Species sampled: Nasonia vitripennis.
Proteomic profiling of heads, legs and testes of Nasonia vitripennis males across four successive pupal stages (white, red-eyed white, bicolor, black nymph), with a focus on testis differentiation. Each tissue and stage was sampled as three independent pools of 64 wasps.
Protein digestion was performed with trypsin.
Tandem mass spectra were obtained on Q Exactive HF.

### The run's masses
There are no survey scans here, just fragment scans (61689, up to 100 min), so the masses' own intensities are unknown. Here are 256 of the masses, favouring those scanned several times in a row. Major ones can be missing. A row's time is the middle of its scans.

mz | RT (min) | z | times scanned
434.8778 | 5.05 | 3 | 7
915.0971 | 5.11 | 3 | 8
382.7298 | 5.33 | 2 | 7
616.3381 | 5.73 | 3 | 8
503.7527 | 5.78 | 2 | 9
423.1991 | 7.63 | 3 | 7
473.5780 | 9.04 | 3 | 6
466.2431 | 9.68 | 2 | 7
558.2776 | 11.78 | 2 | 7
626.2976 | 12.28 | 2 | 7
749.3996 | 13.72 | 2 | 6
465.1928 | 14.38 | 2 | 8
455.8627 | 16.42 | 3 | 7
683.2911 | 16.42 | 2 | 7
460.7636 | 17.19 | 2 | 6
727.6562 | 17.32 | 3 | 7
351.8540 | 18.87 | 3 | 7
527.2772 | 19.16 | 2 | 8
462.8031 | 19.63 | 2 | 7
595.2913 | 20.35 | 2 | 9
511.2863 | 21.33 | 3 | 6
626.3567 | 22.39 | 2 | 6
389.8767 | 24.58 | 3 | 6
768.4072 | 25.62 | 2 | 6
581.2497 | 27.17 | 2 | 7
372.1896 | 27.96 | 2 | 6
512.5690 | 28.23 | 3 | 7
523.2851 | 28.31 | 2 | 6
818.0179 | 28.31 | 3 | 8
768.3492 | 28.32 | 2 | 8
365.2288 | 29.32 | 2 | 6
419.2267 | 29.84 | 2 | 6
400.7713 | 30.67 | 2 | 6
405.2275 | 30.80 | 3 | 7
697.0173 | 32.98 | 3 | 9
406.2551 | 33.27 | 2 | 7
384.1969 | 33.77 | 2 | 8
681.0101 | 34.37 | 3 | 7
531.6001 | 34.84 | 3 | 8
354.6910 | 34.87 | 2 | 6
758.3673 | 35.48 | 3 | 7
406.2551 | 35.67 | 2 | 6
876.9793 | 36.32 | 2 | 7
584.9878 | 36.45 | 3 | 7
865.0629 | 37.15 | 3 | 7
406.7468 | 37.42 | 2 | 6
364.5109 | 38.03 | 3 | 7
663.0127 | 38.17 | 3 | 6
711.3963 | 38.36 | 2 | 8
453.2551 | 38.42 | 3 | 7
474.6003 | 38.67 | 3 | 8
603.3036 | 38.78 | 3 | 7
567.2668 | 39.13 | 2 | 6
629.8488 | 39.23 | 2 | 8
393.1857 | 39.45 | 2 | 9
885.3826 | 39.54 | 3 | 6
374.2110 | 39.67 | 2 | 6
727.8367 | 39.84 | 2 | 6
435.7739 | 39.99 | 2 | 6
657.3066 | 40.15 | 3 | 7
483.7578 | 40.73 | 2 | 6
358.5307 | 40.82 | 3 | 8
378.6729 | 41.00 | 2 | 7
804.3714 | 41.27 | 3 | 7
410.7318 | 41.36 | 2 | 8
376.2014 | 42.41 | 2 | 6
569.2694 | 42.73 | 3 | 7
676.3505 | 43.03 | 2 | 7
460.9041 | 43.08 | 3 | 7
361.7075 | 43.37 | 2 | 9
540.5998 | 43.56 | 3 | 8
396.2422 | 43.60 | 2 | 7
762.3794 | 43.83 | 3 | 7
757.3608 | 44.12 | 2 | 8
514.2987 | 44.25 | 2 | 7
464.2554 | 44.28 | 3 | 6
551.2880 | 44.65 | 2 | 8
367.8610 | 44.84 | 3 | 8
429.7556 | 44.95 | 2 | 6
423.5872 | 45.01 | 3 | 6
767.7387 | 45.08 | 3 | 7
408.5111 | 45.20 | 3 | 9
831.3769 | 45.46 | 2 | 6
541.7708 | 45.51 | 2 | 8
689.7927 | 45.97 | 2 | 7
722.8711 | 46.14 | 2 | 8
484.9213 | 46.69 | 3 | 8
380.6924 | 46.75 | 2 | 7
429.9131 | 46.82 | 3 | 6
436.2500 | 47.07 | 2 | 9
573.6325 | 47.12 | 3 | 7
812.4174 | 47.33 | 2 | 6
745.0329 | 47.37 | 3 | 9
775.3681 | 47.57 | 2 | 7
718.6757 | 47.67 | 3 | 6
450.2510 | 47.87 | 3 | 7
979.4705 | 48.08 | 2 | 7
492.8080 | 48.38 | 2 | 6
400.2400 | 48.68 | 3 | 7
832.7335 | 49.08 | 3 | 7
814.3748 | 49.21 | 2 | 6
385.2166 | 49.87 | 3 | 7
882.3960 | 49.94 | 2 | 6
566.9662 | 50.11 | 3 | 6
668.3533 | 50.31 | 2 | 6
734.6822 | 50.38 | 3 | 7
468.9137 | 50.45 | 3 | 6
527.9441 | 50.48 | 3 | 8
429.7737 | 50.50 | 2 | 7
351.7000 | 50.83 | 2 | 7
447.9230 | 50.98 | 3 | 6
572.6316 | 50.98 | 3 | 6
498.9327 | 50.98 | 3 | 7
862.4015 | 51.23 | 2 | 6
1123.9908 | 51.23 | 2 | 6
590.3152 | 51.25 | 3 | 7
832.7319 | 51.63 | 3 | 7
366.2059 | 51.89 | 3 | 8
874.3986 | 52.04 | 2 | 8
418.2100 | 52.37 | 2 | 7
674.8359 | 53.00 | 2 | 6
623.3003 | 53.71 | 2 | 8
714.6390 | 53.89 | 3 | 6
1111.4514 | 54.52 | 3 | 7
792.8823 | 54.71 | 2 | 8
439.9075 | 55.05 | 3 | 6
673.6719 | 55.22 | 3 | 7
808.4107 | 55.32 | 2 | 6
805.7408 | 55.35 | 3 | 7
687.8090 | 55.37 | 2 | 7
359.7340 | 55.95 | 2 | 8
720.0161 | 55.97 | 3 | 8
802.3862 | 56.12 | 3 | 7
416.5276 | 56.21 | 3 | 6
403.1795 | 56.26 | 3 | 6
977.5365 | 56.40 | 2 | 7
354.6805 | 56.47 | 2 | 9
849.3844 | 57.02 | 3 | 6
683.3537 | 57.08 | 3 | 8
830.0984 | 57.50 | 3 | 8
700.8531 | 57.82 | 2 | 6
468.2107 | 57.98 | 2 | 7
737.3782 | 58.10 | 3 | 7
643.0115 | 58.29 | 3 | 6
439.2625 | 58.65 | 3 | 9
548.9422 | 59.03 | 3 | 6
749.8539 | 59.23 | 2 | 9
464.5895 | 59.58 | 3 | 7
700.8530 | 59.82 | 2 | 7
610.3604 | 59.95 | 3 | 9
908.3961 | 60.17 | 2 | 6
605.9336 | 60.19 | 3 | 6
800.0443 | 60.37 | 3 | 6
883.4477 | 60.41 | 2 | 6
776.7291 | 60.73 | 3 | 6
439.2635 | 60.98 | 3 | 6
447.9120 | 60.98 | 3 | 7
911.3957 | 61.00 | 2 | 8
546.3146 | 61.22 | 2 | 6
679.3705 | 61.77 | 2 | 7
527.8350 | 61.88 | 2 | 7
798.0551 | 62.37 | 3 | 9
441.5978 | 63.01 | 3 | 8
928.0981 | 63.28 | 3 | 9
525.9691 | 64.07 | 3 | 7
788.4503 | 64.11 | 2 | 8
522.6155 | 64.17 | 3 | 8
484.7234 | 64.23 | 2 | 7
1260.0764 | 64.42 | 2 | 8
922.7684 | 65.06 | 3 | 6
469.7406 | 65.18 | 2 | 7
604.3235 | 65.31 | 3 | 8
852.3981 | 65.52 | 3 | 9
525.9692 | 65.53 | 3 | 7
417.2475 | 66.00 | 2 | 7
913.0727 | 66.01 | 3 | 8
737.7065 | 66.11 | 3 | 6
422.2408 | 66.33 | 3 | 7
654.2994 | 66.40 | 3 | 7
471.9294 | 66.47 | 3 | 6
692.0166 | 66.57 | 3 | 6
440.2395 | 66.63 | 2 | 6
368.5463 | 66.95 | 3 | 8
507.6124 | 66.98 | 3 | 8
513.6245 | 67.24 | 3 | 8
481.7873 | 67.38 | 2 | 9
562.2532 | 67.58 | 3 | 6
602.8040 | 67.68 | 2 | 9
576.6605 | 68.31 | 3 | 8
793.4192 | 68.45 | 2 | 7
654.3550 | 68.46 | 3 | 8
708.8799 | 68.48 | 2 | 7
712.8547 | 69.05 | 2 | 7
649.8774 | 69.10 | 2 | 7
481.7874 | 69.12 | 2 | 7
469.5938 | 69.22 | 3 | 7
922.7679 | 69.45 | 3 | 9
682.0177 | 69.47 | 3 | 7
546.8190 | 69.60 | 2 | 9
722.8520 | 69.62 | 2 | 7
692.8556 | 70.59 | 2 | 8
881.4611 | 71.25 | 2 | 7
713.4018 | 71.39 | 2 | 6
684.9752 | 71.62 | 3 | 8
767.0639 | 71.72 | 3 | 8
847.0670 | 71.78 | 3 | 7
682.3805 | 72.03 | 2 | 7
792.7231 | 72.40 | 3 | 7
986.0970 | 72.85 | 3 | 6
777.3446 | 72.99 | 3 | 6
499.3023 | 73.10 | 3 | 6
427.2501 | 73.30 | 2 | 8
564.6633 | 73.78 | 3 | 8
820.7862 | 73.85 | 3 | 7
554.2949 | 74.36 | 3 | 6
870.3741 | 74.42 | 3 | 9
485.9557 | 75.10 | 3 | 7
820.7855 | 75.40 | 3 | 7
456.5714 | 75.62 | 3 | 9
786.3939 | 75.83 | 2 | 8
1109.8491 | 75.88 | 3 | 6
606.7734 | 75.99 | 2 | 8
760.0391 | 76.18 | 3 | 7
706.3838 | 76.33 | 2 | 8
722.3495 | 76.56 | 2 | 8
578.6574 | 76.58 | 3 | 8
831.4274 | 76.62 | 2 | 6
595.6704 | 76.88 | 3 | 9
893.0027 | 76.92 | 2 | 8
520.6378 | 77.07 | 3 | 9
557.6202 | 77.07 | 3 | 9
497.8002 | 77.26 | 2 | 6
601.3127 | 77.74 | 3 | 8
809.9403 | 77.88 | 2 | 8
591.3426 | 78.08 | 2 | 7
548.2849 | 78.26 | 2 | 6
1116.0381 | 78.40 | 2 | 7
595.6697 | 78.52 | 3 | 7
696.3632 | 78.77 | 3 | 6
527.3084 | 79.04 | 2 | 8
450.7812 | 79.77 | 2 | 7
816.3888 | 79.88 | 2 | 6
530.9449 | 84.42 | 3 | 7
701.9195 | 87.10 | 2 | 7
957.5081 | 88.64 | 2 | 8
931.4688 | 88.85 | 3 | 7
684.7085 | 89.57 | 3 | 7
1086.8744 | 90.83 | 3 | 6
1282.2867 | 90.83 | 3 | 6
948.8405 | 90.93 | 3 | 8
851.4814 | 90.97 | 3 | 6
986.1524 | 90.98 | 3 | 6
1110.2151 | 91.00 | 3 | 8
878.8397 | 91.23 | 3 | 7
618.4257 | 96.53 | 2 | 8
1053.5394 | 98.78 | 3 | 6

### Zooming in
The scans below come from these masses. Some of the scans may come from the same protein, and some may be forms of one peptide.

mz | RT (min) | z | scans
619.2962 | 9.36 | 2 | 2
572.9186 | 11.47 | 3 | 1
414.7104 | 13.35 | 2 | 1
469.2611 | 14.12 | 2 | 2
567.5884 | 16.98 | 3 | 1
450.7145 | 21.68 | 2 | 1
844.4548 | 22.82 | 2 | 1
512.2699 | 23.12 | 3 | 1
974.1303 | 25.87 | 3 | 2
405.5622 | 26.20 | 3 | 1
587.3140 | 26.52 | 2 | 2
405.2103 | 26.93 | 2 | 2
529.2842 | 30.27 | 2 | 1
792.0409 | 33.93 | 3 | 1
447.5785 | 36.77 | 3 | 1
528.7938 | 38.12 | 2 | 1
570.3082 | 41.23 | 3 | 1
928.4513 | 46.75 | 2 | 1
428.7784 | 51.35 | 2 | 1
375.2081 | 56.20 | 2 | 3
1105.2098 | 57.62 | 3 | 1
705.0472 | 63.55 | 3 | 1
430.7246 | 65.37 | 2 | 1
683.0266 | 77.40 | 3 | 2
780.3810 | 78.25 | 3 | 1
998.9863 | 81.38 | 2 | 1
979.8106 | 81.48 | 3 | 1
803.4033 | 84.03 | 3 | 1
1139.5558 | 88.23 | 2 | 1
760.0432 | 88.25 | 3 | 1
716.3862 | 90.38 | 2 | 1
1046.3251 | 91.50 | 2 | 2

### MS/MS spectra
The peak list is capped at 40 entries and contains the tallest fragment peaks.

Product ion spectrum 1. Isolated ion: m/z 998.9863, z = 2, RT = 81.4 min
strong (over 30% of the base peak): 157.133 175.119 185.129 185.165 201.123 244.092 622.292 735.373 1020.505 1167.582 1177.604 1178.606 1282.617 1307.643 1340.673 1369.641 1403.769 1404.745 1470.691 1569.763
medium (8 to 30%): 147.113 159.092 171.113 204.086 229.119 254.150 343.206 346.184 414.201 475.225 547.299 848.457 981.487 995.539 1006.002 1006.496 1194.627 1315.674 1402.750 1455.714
Top hit: AIGGEVTSDGDFLIFEGNR
Probability: 99%
Fragment assignments:
157.13 a2
171.11 IG internal
175.12 y1
185.13 b2
201.12 VT internal
229.12 EV internal
244.09 GGE internal
346.18 y3
475.23 y4
622.29 y5
735.37 y6
848.46 y7
995.54 y8
1167.58 y10
1282.62 y11
1369.64 y12
1470.69 y13
1569.76 y14

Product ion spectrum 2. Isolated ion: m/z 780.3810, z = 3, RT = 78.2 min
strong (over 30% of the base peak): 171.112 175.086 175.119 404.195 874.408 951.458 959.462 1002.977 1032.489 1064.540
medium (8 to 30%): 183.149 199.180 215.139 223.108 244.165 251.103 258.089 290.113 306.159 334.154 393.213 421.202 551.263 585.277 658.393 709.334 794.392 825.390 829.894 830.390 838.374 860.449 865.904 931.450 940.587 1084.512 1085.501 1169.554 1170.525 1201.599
Top hit: VAYSGIC[Carbamidomethyl]GTDLHILEGTFPC[Carbamidomethyl]K selected as M+1
Probability: 90%
Fragment assignments:
171.11 b2
223.11 YS-28 internal
251.10 YS internal
258.09 PC[Carbamidomethyl] internal
290.11 y2-17
404.20 y3
551.26 y4
709.33 y6
794.39 y14^2
838.37 y7
874.41 y15^2
951.46 y8
959.46 y17^2
1002.98 y18^2
1064.54 y9
1084.51 y19^2
1169.55 precursor^2
1201.60 y10

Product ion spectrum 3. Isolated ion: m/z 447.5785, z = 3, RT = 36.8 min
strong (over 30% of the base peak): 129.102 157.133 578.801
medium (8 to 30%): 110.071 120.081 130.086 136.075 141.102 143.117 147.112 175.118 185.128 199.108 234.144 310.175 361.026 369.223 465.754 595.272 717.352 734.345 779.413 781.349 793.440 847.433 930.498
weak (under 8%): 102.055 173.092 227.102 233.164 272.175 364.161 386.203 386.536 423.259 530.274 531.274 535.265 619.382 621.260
Top hit: ALPEHEQLIYK
Probability: 99%
Fragment assignments:
102.06 Imm-E
110.07 Imm-H
129.10 y1-18
130.09 y1-17
136.08 Imm-Y
147.11 y1
157.13 a2
185.13 b2
199.11 PE-28 internal
227.10 PE internal
310.18 y2
364.16 PEH internal
386.20 y9^3
386.54 y9^3 M+1
423.26 y3
465.75 y7^2
530.27 y8^2
578.80 y9^2
621.26 PEHEQ internal
734.35 PEHEQL internal
793.44 y6
930.50 y7

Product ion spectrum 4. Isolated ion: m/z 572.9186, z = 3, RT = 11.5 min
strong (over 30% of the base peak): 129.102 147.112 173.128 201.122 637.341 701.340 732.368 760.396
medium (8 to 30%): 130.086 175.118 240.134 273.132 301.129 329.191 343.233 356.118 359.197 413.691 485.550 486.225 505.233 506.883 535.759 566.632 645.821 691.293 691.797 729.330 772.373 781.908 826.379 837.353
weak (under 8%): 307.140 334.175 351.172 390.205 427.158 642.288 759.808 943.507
Top hit: TPHYGSM[Oxidation]TPSHDAGSR
Probability: 90%
Fragment assignments:
175.12 y1
390.21 y4
413.69 y8^2
505.23 y5
506.88 y14^3
642.29 y6
691.29 y13^2
691.80 y13^2 M+1
729.33 y7
759.81 y14^2
826.38 y8

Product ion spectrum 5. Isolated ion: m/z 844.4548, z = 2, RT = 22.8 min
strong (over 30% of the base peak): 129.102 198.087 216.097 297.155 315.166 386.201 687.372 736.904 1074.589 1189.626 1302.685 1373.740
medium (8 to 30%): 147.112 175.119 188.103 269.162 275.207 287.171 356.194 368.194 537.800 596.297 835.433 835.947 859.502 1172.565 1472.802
Top hit: NTVALDSQQNTIQKK
Probability: 99%
Fragment assignments:
129.10 y1-18
147.11 y1
188.10 a2
198.09 b2-18
216.10 b2
275.21 y2
287.17 a3
297.16 b3-18
315.17 b3
368.19 b4-18
386.20 b4
537.80 y9^2
596.30 b6-18
687.37 y12^2
736.90 y13^2
835.95 precursor-17^2
859.50 y7
1074.59 y9
1172.57 b11
1189.63 y10
1302.69 y11
1373.74 y12
1472.80 y13

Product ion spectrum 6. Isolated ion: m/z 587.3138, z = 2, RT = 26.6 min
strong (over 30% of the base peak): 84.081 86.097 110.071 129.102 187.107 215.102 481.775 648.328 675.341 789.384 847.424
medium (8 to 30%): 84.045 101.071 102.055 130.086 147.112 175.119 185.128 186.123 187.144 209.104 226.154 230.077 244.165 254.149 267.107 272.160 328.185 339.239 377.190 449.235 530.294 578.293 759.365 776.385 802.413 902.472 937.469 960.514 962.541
Top hit: LGTINPSQSTR
Probability: 99%
Fragment assignments:
84.05 Imm-Q-17
86.10 Imm-L/I
101.07 Imm-Q
175.12 y1
244.17 a3
254.15 b3-18
272.16 b3
578.29 y5
675.34 y6
789.38 y7
902.47 y8

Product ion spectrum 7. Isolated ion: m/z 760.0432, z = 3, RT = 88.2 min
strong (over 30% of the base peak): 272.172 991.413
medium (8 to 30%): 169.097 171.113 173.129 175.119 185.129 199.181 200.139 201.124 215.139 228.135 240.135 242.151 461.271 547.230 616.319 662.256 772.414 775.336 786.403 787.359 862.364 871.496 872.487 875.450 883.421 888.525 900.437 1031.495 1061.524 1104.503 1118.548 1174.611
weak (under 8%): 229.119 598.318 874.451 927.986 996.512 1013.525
Top hit: AGTYALELQNLIESIDC[Carbamidomethyl]DPR
Probability: 90%
Fragment assignments:
173.13 SI-28 internal
175.12 y1
185.13 AL internal
200.14 NL-28 internal
201.12 SI internal
228.14 NL internal
229.12 ID internal
242.15 LQ internal
272.17 y2
547.23 y4
662.26 y5
775.34 y6
862.36 y7
991.41 y8
1061.52 b10
1104.50 y9
1174.61 b11

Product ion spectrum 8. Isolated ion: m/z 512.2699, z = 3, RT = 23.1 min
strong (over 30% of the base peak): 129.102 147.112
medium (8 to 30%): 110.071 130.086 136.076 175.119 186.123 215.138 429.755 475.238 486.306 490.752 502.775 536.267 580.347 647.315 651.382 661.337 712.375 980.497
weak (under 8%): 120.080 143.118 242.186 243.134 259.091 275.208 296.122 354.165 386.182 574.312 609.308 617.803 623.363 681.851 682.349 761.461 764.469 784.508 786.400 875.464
Top hit: LKPSEPMEHPITR
Probability: 90%
Fragment assignments:
110.07 Imm-H
175.12 y1
186.12 y3-18^2
242.19 b2
486.31 y4
490.75 y8^2
623.36 y5
647.32 y11^2
980.50 y8

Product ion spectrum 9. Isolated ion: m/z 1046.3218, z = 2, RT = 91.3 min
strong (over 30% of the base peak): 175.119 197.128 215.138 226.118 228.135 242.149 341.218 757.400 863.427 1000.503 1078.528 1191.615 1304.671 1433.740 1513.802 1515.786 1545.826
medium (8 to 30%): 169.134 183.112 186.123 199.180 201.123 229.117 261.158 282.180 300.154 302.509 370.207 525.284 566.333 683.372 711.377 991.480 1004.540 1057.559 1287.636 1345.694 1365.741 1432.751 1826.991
Top hit: unassigned

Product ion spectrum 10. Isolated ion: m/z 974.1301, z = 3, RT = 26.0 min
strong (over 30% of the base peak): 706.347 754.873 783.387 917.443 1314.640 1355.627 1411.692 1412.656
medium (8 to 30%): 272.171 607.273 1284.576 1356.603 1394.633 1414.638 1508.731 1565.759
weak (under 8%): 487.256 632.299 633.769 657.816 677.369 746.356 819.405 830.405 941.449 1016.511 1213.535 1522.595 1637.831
Top hit: KALGQNDQDDQAAGPPPSNVSNTQSQPR
Probability: 90%
Fragment assignments:
272.17 y2
487.26 y4
607.27 b11^2
657.82 y12^2
706.35 y13^2
746.36 b15-18^2
754.87 y14^2
783.39 y15^2
830.41 y7
917.44 y8
1016.51 y9
1213.54 b11
1284.58 b12
1314.64 y12
1355.63 b13
1394.63 b14-18
1411.69 y13
1412.66 b14
1508.73 y14
1565.76 y15

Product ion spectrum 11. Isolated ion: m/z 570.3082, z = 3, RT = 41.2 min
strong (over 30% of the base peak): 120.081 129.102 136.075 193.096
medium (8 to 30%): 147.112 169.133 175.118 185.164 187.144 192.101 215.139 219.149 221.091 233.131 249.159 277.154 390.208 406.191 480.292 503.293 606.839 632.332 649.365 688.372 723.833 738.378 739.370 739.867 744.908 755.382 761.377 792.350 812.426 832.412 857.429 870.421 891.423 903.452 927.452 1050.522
Top hit: GYIYIEAYKQPHVK
Probability: 90%
Fragment assignments:
129.10 y1-18
136.08 Imm-Y
147.11 y1
193.10 a2
221.09 b2
480.29 y4
606.84 y10^2
688.37 y11^2
739.37 b6
744.91 y12^2
Further peaks fit a co-eluting peptide: M[Oxidation]LSDGHFAAEEISQR [z=3] - y1 175.12, y3 390.21, y4 503.29, y5 632.33, y6 761.38, y7 832.41, y8 903.45, y9 1050.52

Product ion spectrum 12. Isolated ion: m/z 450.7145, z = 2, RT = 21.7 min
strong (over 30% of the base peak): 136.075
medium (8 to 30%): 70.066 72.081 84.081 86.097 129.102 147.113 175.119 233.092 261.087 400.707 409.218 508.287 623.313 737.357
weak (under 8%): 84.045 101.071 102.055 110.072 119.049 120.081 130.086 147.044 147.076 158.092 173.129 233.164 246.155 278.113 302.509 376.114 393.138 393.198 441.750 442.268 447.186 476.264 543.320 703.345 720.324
Top hit: YNDVYAR
Probability: 99%
Fragment assignments:
72.08 Imm-V
136.08 Imm-Y
158.09 y1-17
175.12 y1
246.16 y2
261.09 b2-17
278.11 b2
376.11 b3-17
393.14 b3
409.22 y3
508.29 y4
623.31 y5
720.32 y6-17
737.36 y6

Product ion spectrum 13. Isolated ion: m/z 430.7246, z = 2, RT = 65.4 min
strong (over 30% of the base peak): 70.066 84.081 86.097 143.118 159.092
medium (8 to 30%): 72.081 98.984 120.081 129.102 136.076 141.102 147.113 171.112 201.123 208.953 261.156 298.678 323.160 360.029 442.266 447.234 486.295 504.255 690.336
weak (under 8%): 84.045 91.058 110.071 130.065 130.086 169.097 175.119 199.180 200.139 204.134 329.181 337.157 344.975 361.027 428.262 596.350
Top hit: GLWGWGGK
Probability: 99%
Fragment assignments:
84.08 Imm-K-17
86.10 Imm-L/I
129.10 y1-18
130.09 y1-17
143.12 a2
147.11 y1
159.09 Imm-W
171.11 b2
204.13 y2
261.16 y3
337.16 y6-17^2
447.23 y4
504.26 y5
690.34 y6

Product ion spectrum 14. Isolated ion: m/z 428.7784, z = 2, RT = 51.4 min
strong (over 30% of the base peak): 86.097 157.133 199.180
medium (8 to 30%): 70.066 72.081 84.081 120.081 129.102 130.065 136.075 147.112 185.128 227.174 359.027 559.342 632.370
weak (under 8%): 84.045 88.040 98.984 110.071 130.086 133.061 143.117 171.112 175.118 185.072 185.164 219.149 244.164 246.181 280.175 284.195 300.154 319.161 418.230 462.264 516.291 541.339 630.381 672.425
Top hit: ALLPTTLK
Probability: 90%
Fragment assignments:
70.07 Imm-P
84.08 Imm-K-17
86.10 Imm-L/I
129.10 y1-18
130.09 y1-17
147.11 y1
157.13 a2
185.13 b2
199.18 LL-28 internal
227.17 LL internal
280.18 y5^2
300.15 PTT internal
559.34 y5
672.43 y6

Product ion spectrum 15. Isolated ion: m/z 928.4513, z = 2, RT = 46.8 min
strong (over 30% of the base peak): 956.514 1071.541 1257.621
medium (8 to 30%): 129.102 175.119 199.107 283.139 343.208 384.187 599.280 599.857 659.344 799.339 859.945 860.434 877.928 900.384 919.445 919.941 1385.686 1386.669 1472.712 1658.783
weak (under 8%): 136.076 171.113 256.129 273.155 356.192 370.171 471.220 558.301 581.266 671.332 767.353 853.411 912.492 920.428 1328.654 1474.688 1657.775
Top hit: TPGQSGAWDPTVTNTPAR
Probability: 99%
Fragment assignments:
171.11 a2
175.12 y1
199.11 b2
256.13 b3
283.14 PGQ internal
343.21 y3
356.19 a4
370.17 PGQS internal
384.19 b4
471.22 b5
558.30 y5
581.27 b7-18
599.28 b7
659.34 y6
767.35 b8-18
877.93 y17^2
900.38 b9
919.45 precursor-18^2
919.94 precursor-17^2
956.51 y9
1071.54 y10
1257.62 y11
1328.65 y12
1385.69 y13
1472.71 y14

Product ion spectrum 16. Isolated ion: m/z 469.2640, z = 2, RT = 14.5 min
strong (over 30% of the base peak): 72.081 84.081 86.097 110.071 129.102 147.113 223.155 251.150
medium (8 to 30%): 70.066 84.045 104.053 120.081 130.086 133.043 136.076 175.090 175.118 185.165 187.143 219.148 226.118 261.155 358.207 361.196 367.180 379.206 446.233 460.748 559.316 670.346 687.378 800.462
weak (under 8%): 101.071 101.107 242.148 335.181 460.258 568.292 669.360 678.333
Top hit: HLQLAGGNK
Probability: 99%
Fragment assignments:
84.05 Imm-Q-17
84.08 Imm-K-17
86.10 Imm-L/I
101.07 Imm-Q
101.11 Imm-K
110.07 Imm-H
129.10 y1-18
130.09 y1-17
147.11 y1
223.16 a2
242.15 LQ internal
251.15 b2
261.16 y2
361.20 b3-18
379.21 b3
446.23 y5
460.26 precursor-18^2
460.75 precursor-17^2
559.32 y6
670.35 y7-17
687.38 y7
800.46 y8

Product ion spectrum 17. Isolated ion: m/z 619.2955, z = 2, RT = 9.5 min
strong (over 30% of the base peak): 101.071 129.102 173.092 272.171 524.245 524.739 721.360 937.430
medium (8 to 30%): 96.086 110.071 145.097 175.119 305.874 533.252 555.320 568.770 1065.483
Top hit: TAQSESEAMKR
Probability: 99%
Fragment assignments:
101.07 Imm-Q
145.10 a2
173.09 b2
175.12 y1
524.25 y9-18^2
524.74 y9-17^2
533.25 y9^2
568.77 y10^2
721.36 y6
937.43 y8
1065.48 y9

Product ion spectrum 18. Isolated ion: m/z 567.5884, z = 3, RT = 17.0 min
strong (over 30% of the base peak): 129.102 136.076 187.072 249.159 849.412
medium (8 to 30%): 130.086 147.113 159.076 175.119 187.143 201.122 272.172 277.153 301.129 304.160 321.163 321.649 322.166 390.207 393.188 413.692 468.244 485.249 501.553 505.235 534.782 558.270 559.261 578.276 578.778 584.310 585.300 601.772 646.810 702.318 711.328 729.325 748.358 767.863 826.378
Compared with scan 4, the neutral mass is about 15.99 Da lighter. Shared peaks include scan 4's y1, y4, y5, y7, y8 and y8^2. Moved by the same mass, divided by the ion's charge: scan 4's y14^3 to 501.55.
Top hit: TPHYGSMTPSHDAGSR
Probability: 90%
Fragment assignments:
136.08 Imm-Y
175.12 y1
321.65 y6^2
390.21 y4
413.69 y8^2
501.55 y14^3
505.24 y5
729.33 y7
826.38 y8

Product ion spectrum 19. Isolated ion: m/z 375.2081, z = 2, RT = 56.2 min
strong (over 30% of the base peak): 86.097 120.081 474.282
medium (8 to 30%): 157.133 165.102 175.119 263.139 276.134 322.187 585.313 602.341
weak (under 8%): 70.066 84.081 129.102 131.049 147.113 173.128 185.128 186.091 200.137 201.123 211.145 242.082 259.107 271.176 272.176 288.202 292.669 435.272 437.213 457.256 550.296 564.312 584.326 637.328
Top hit: FGAGNRK
Probability: 25%
Fragment assignments:
84.08 Imm-K-17
120.08 Imm-F
129.10 y1-18
147.11 y1
276.13 b3
457.26 y4-17
474.28 y4
585.31 y6-17
602.34 y6

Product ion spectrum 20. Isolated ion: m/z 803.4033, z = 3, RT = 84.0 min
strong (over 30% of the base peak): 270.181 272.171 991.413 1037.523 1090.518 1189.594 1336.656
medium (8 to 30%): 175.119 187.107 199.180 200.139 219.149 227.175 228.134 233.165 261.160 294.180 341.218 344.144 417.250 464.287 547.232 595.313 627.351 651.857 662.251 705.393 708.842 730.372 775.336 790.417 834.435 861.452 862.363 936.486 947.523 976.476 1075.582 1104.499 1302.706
Top hit: KAGTYALELQNLIESIDC[Carbamidomethyl]DPR selected as M+2
Probability: 99%
Fragment assignments:
175.12 y1
199.18 LI-28 internal
200.14 b2
227.18 LI internal
228.13 NL internal
272.17 y2
341.22 NLI internal
547.23 y4
595.31 b11^2
651.86 b12^2
662.25 y5
705.39 b7
775.34 y6
834.44 b8
862.36 y7
947.52 b9
991.41 y8
1075.58 b10
1104.50 y9
1302.71 b12

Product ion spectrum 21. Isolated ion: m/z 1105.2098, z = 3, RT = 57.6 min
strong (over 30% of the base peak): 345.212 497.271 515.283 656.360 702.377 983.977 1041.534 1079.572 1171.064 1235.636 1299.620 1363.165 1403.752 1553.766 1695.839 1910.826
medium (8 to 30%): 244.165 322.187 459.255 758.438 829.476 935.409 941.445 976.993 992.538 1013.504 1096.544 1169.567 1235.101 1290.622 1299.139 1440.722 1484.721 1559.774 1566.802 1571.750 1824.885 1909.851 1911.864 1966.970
Top hit: not identified
Part of the spectrum fits: KEKEPAEELDAAEAALAAEPK [z=2] - y2 244.17, b4 515.28, b10 1169.57, b16 1695.84, y18 1824.89, b19 1966.97

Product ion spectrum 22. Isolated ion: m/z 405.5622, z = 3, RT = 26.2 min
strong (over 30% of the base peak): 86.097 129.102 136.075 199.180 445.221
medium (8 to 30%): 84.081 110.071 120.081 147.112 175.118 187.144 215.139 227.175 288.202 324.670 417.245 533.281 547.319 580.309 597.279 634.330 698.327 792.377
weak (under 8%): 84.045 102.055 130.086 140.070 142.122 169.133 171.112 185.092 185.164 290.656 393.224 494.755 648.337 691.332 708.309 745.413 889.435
Top hit: LIVPTDSEGRK
Probability: 99%
Fragment assignments:
84.05 Imm-E-18
84.08 Imm-K-17
86.10 Imm-L/I
102.06 Imm-E
129.10 y1-18
130.09 y1-17
147.11 y1
199.18 a2
227.18 b2
445.22 y8^2
494.76 y9^2
691.33 y6
792.38 y7
889.44 y8

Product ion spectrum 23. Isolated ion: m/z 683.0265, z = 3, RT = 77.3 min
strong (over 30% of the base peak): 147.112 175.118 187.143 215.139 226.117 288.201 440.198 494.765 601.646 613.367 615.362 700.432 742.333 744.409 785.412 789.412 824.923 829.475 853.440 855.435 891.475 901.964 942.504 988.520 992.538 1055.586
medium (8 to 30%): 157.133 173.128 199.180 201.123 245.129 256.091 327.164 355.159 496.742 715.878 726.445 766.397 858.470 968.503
Top hit: DSDKAPQHLLSYLQYIR
Probability: 90%
Fragment assignments:
175.12 y1
288.20 y2
440.20 b8^2
496.74 b9^2
742.33 b7
942.50 y7
1055.59 y8

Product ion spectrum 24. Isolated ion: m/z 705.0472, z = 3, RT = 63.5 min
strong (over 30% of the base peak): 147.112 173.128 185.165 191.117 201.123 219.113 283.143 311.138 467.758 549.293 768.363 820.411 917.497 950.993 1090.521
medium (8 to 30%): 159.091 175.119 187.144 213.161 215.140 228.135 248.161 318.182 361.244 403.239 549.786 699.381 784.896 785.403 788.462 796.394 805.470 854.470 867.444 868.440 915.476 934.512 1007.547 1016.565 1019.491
Top hit: VLADRLHEYVEDQALLTK
Probability: 99%
Fragment assignments:
147.11 y1
185.17 a2
187.14 LT-28 internal
213.16 b2
215.14 LT internal
248.16 y2
361.24 y3
403.24 b7^2
467.76 b8^2
549.29 b9^2
699.38 precursor-17^3
784.90 b13^2
785.40 b13^2 M+1
788.46 y7
805.47 b7
820.41 b14^2
868.44 b15-17^2
915.48 y15^2
917.50 y8
934.51 b8
950.99 y16^2
1007.55 y17^2
1016.57 y9

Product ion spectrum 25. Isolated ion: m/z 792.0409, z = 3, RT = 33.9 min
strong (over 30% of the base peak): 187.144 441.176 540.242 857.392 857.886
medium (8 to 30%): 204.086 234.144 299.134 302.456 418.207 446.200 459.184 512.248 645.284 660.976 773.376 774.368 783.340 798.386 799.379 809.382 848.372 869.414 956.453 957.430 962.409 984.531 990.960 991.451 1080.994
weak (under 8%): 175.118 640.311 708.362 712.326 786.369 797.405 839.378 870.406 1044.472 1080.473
Top hit: no peptide assigned

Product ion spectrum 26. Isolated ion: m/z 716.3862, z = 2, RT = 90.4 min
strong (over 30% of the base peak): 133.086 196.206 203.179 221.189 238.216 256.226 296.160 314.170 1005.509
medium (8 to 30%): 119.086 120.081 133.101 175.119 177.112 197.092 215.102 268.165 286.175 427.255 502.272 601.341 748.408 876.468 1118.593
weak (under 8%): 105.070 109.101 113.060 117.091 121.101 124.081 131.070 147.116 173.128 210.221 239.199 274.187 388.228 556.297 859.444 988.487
Top hit: [Acetyl]-ATVLEQFVNNVR
Probability: 99%
Fragment assignments:
120.08 Imm-F
175.12 y1
197.09 b2-18
215.10 b2
274.19 y2
286.18 a3
296.16 b3-18
314.17 b3
388.23 y3
427.26 b4
502.27 y4
556.30 b5
601.34 y5
748.41 y6
859.44 y7-17
876.47 y7
988.49 y8-17
1005.51 y8
1118.59 y9

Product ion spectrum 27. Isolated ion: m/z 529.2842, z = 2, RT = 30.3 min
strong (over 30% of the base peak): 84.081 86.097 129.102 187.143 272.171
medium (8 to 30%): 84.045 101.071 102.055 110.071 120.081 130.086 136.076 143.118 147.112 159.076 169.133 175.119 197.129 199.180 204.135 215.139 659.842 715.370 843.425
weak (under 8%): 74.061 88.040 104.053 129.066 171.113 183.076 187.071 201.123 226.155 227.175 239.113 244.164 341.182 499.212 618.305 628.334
Top hit: TLQSGIADPR
Probability: 99%
Fragment assignments:
74.06 a1
84.05 Imm-Q-17
86.10 Imm-L/I
88.04 Imm-D
101.07 Imm-Q
143.12 GI-28 internal
159.08 AD-28 internal
171.11 GI internal
175.12 y1
187.07 AD internal
187.14 a2
197.13 b2-18
215.14 b2
272.17 y2
628.33 y6
715.37 y7
843.43 y8

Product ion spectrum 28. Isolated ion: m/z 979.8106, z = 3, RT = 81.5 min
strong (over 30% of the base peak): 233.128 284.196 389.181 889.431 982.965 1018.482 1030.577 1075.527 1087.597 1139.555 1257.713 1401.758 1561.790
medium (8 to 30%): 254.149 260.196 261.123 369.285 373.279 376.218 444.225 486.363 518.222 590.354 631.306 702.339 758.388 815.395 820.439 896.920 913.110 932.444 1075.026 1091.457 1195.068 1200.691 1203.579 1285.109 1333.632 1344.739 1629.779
Top hit: LSAPYQELATAYGTHSC[Carbamidomethyl]EEVEDIILK
Probability: 99%
Fragment assignments:
233.13 PY-28 internal
254.15 b3-18
260.20 y2
261.12 PY internal
373.28 y3
389.18 PYQ internal
486.36 y4
518.22 PYQE internal
631.31 PYQEL internal
815.40 y14^2
889.43 y23^3
896.92 y15^2
913.11 y24^3
932.44 y16^2
982.97 y17^2
1018.48 y18^2
1075.03 y19^2
1075.53 y19^2 M+1
1087.60 y9
1139.56 y20^2
1195.07 y21-17^2
1203.58 y21^2
1285.11 y22^2
1333.63 y23^2
1629.78 y14

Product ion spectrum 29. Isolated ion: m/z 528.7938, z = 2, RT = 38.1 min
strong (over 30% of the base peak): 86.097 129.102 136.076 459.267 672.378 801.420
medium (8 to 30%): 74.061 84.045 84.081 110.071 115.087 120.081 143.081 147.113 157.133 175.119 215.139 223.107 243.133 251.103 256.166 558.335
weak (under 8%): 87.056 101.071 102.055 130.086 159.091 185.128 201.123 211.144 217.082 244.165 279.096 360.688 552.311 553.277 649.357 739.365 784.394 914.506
Top hit: AAIENVGNLR
Probability: 99%
Fragment assignments:
84.05 Imm-E-18
86.10 Imm-L/I
87.06 Imm-N
102.06 Imm-E
115.09 a2
143.08 b2
157.13 AI-28 internal
175.12 y1
185.13 AI internal
215.14 IE-28 internal
243.13 IE internal
256.17 b3
459.27 y4
558.34 y5
672.38 y6
784.39 y7-17
801.42 y7
914.51 y8

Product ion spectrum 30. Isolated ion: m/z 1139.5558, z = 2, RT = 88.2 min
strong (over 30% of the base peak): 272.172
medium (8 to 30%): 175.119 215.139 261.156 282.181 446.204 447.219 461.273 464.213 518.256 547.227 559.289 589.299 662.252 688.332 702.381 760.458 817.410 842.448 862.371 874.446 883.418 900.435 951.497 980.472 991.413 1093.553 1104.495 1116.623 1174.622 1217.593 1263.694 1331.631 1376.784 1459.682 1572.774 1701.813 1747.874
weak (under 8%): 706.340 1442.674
The same neutral mass as scan 7, at another charge and at about the same time. Recurring here: scan 7's b11, y1, y2, y4, y5, y7, y8 and y9.
Top hit: AGTYALELQNLIESIDC[Carbamidomethyl]DPR
Probability: 99%
Fragment assignments:
175.12 y1
272.17 y2
446.20 b5-18
464.21 b5
547.23 y4
559.29 b6-18
662.25 y5
688.33 b7-18
706.34 b7
862.37 y7
991.41 y8
1104.50 y9
1174.62 b11
1217.59 y10
1331.63 y11
1442.67 y12-17
1459.68 y12
1572.77 y13
1701.81 y14

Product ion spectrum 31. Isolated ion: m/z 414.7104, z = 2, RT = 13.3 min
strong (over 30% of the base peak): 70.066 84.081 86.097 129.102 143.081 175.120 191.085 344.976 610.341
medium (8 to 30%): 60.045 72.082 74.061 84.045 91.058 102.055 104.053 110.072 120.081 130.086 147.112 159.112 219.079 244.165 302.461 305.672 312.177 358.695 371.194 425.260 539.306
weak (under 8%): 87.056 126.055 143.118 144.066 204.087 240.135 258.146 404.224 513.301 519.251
Top hit: SMANLHR
Probability: 99%
Fragment assignments:
60.05 a1
86.10 Imm-L/I
87.06 Imm-N
104.05 Imm-M
110.07 Imm-H
175.12 y1
191.09 a2
219.08 b2
305.67 y5^2
312.18 y2
371.19 y6^2
425.26 y3
539.31 y4
610.34 y5

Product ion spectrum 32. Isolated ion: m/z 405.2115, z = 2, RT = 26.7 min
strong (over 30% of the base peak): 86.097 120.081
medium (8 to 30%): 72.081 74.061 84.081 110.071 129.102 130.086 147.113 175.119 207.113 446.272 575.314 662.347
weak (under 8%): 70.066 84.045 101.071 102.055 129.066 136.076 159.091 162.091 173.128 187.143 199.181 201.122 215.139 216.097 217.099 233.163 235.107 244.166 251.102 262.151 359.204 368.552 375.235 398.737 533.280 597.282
Top hit: FSEALSR
Probability: 99%
Fragment assignments:
84.05 Imm-E-18
86.10 Imm-L/I
102.06 Imm-E
120.08 Imm-F
173.13 LS-28 internal
175.12 y1
201.12 LS internal
207.11 a2
217.10 b2-18
235.11 b2
262.15 y2
375.24 y3
446.27 y4
575.31 y5
662.35 y6

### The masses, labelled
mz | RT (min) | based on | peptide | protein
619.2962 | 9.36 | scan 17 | TAQSESEAMKR | Transcription elongation factor SPT5 (A0A7M7H7R2)
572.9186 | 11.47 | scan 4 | TPHYGSM[Oxidation]TPSHDAGSR | Transcription elongation factor SPT5 (A0A7M7H7R2)
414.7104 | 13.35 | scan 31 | SMANLHR | Signal recognition particle subunit SRP68 (A0A7M7GC05)
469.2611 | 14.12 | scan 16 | HLQLAGGNK | Transcription elongation factor SPT5 (A0A7M7H7R2)
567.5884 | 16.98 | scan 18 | TPHYGSMTPSHDAGSR | Transcription elongation factor SPT5 (A0A7M7H7R2)
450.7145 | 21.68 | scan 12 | YNDVYAR | COP9 signalosome complex subunit 3 (A0A7M7GA42)
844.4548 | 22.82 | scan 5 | NTVALDSQQNTIQKK | Transcription elongation factor SPT5 (A0A7M7H7R2)
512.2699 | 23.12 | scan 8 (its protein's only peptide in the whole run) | LKPSEPMEHPITR | Mitotic checkpoint protein and poly(A)+ RNA export protein (A0A7M7LLJ4) (rests on one peptide)
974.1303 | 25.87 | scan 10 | KALGQNDQDDQAAGPPPSNVSNTQSQPR | COP9 signalosome complex subunit 3 (A0A7M7GA42)
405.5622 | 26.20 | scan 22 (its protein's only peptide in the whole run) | LIVPTDSEGRK | Choline transporter-like protein (A0A7M7LJ67) (rests on one peptide)
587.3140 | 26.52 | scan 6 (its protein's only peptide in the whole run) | LGTINPSQSTR | SMB domain-containing protein (A0A7M7Q1Y1) (rests on one peptide)
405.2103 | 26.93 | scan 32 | FSEALSR | COP9 signalosome complex subunit 3 (A0A7M7GA42)
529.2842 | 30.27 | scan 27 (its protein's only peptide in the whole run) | TLQSGIADPR | EGF-like domain-containing protein (A0A7M7PZD4) (rests on one peptide)
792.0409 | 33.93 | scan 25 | unknown | -
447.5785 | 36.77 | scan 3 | ALPEHEQLIYK | Signal recognition particle subunit SRP68 (A0A7M7GC05)
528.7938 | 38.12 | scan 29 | AAIENVGNLR | Transcription elongation factor SPT5 (A0A7M7H7R2)
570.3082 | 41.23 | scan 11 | GYIYIEAYKQPHVK | Transcription elongation factor SPT5 (A0A7M7H7R2)
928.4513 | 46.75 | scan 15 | TPGQSGAWDPTVTNTPAR | Transcription elongation factor SPT5 (A0A7M7H7R2)
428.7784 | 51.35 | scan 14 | ALLPTTLK | Signal recognition particle subunit SRP68 (A0A7M7GC05)
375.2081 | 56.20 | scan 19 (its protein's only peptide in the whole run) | FGAGNRK (only a guess) | Aminotransferase class I/classII large domain-containing protein (A0A7M7HF30), if the peptide is right (rests on one peptide)
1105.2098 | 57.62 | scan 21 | unknown | -
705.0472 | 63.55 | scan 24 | VLADRLHEYVEDQALLTK | Signal recognition particle subunit SRP68 (A0A7M7GC05)
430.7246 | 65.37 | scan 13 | GLWGWGGK | Signal recognition particle subunit SRP68 (A0A7M7GC05)
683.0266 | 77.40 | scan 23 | DSDKAPQHLLSYLQYIR | Signal recognition particle subunit SRP68 (A0A7M7GC05)
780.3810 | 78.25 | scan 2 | VAYSGIC[Carbamidomethyl]GTDLHILEGTFPC[Carbamidomethyl]K selected as M+1 | Enoyl reductase (ER) domain-containing protein (A0A7M7QYC9)
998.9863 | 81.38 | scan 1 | AIGGEVTSDGDFLIFEGNR | Transcription elongation factor SPT5 (A0A7M7H7R2)
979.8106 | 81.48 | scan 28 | LSAPYQELATAYGTHSC[Carbamidomethyl]EEVEDIILK | COP9 signalosome complex subunit 3 (A0A7M7GA42)
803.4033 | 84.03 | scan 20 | KAGTYALELQNLIESIDC[Carbamidomethyl]DPR selected as M+2 | Signal recognition particle subunit SRP68 (A0A7M7GC05)
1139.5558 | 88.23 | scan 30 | AGTYALELQNLIESIDC[Carbamidomethyl]DPR | Signal recognition particle subunit SRP68 (A0A7M7GC05)
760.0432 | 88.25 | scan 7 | AGTYALELQNLIESIDC[Carbamidomethyl]DPR | Signal recognition particle subunit SRP68 (A0A7M7GC05)
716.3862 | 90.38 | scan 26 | [Acetyl]-ATVLEQFVNNVR | COP9 signalosome complex subunit 3 (A0A7M7GA42)
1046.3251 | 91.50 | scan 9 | unknown | -

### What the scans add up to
- Scans 1, 4, 5, 11, 15, 16, 17, 18 and 29: 8 peptides of Transcription elongation factor SPT5 (A0A7M7H7R2). These scans cover residues 300-323, 399-409, 427-445, 670-684, 729-737 and 896-929 of its 1159 residues.
- Scans 3, 7, 13, 14, 20, 23, 24, 30 and 31: 8 peptides of Signal recognition particle subunit SRP68 (100123460, A0A7M7GC05). These scans cover residues 125-145, 188-198, 323-339, 410-416, 439-446, 488-505 and 560-567 of its 567 residues.
- Scans 10, 12, 26, 28 and 32: 5 peptides of COP9 signalosome complex subunit 3 (100121410, A0A7M7GA42). These scans cover residues 2-13, 31-37, 258-290 and 408-435 of its 441 residues.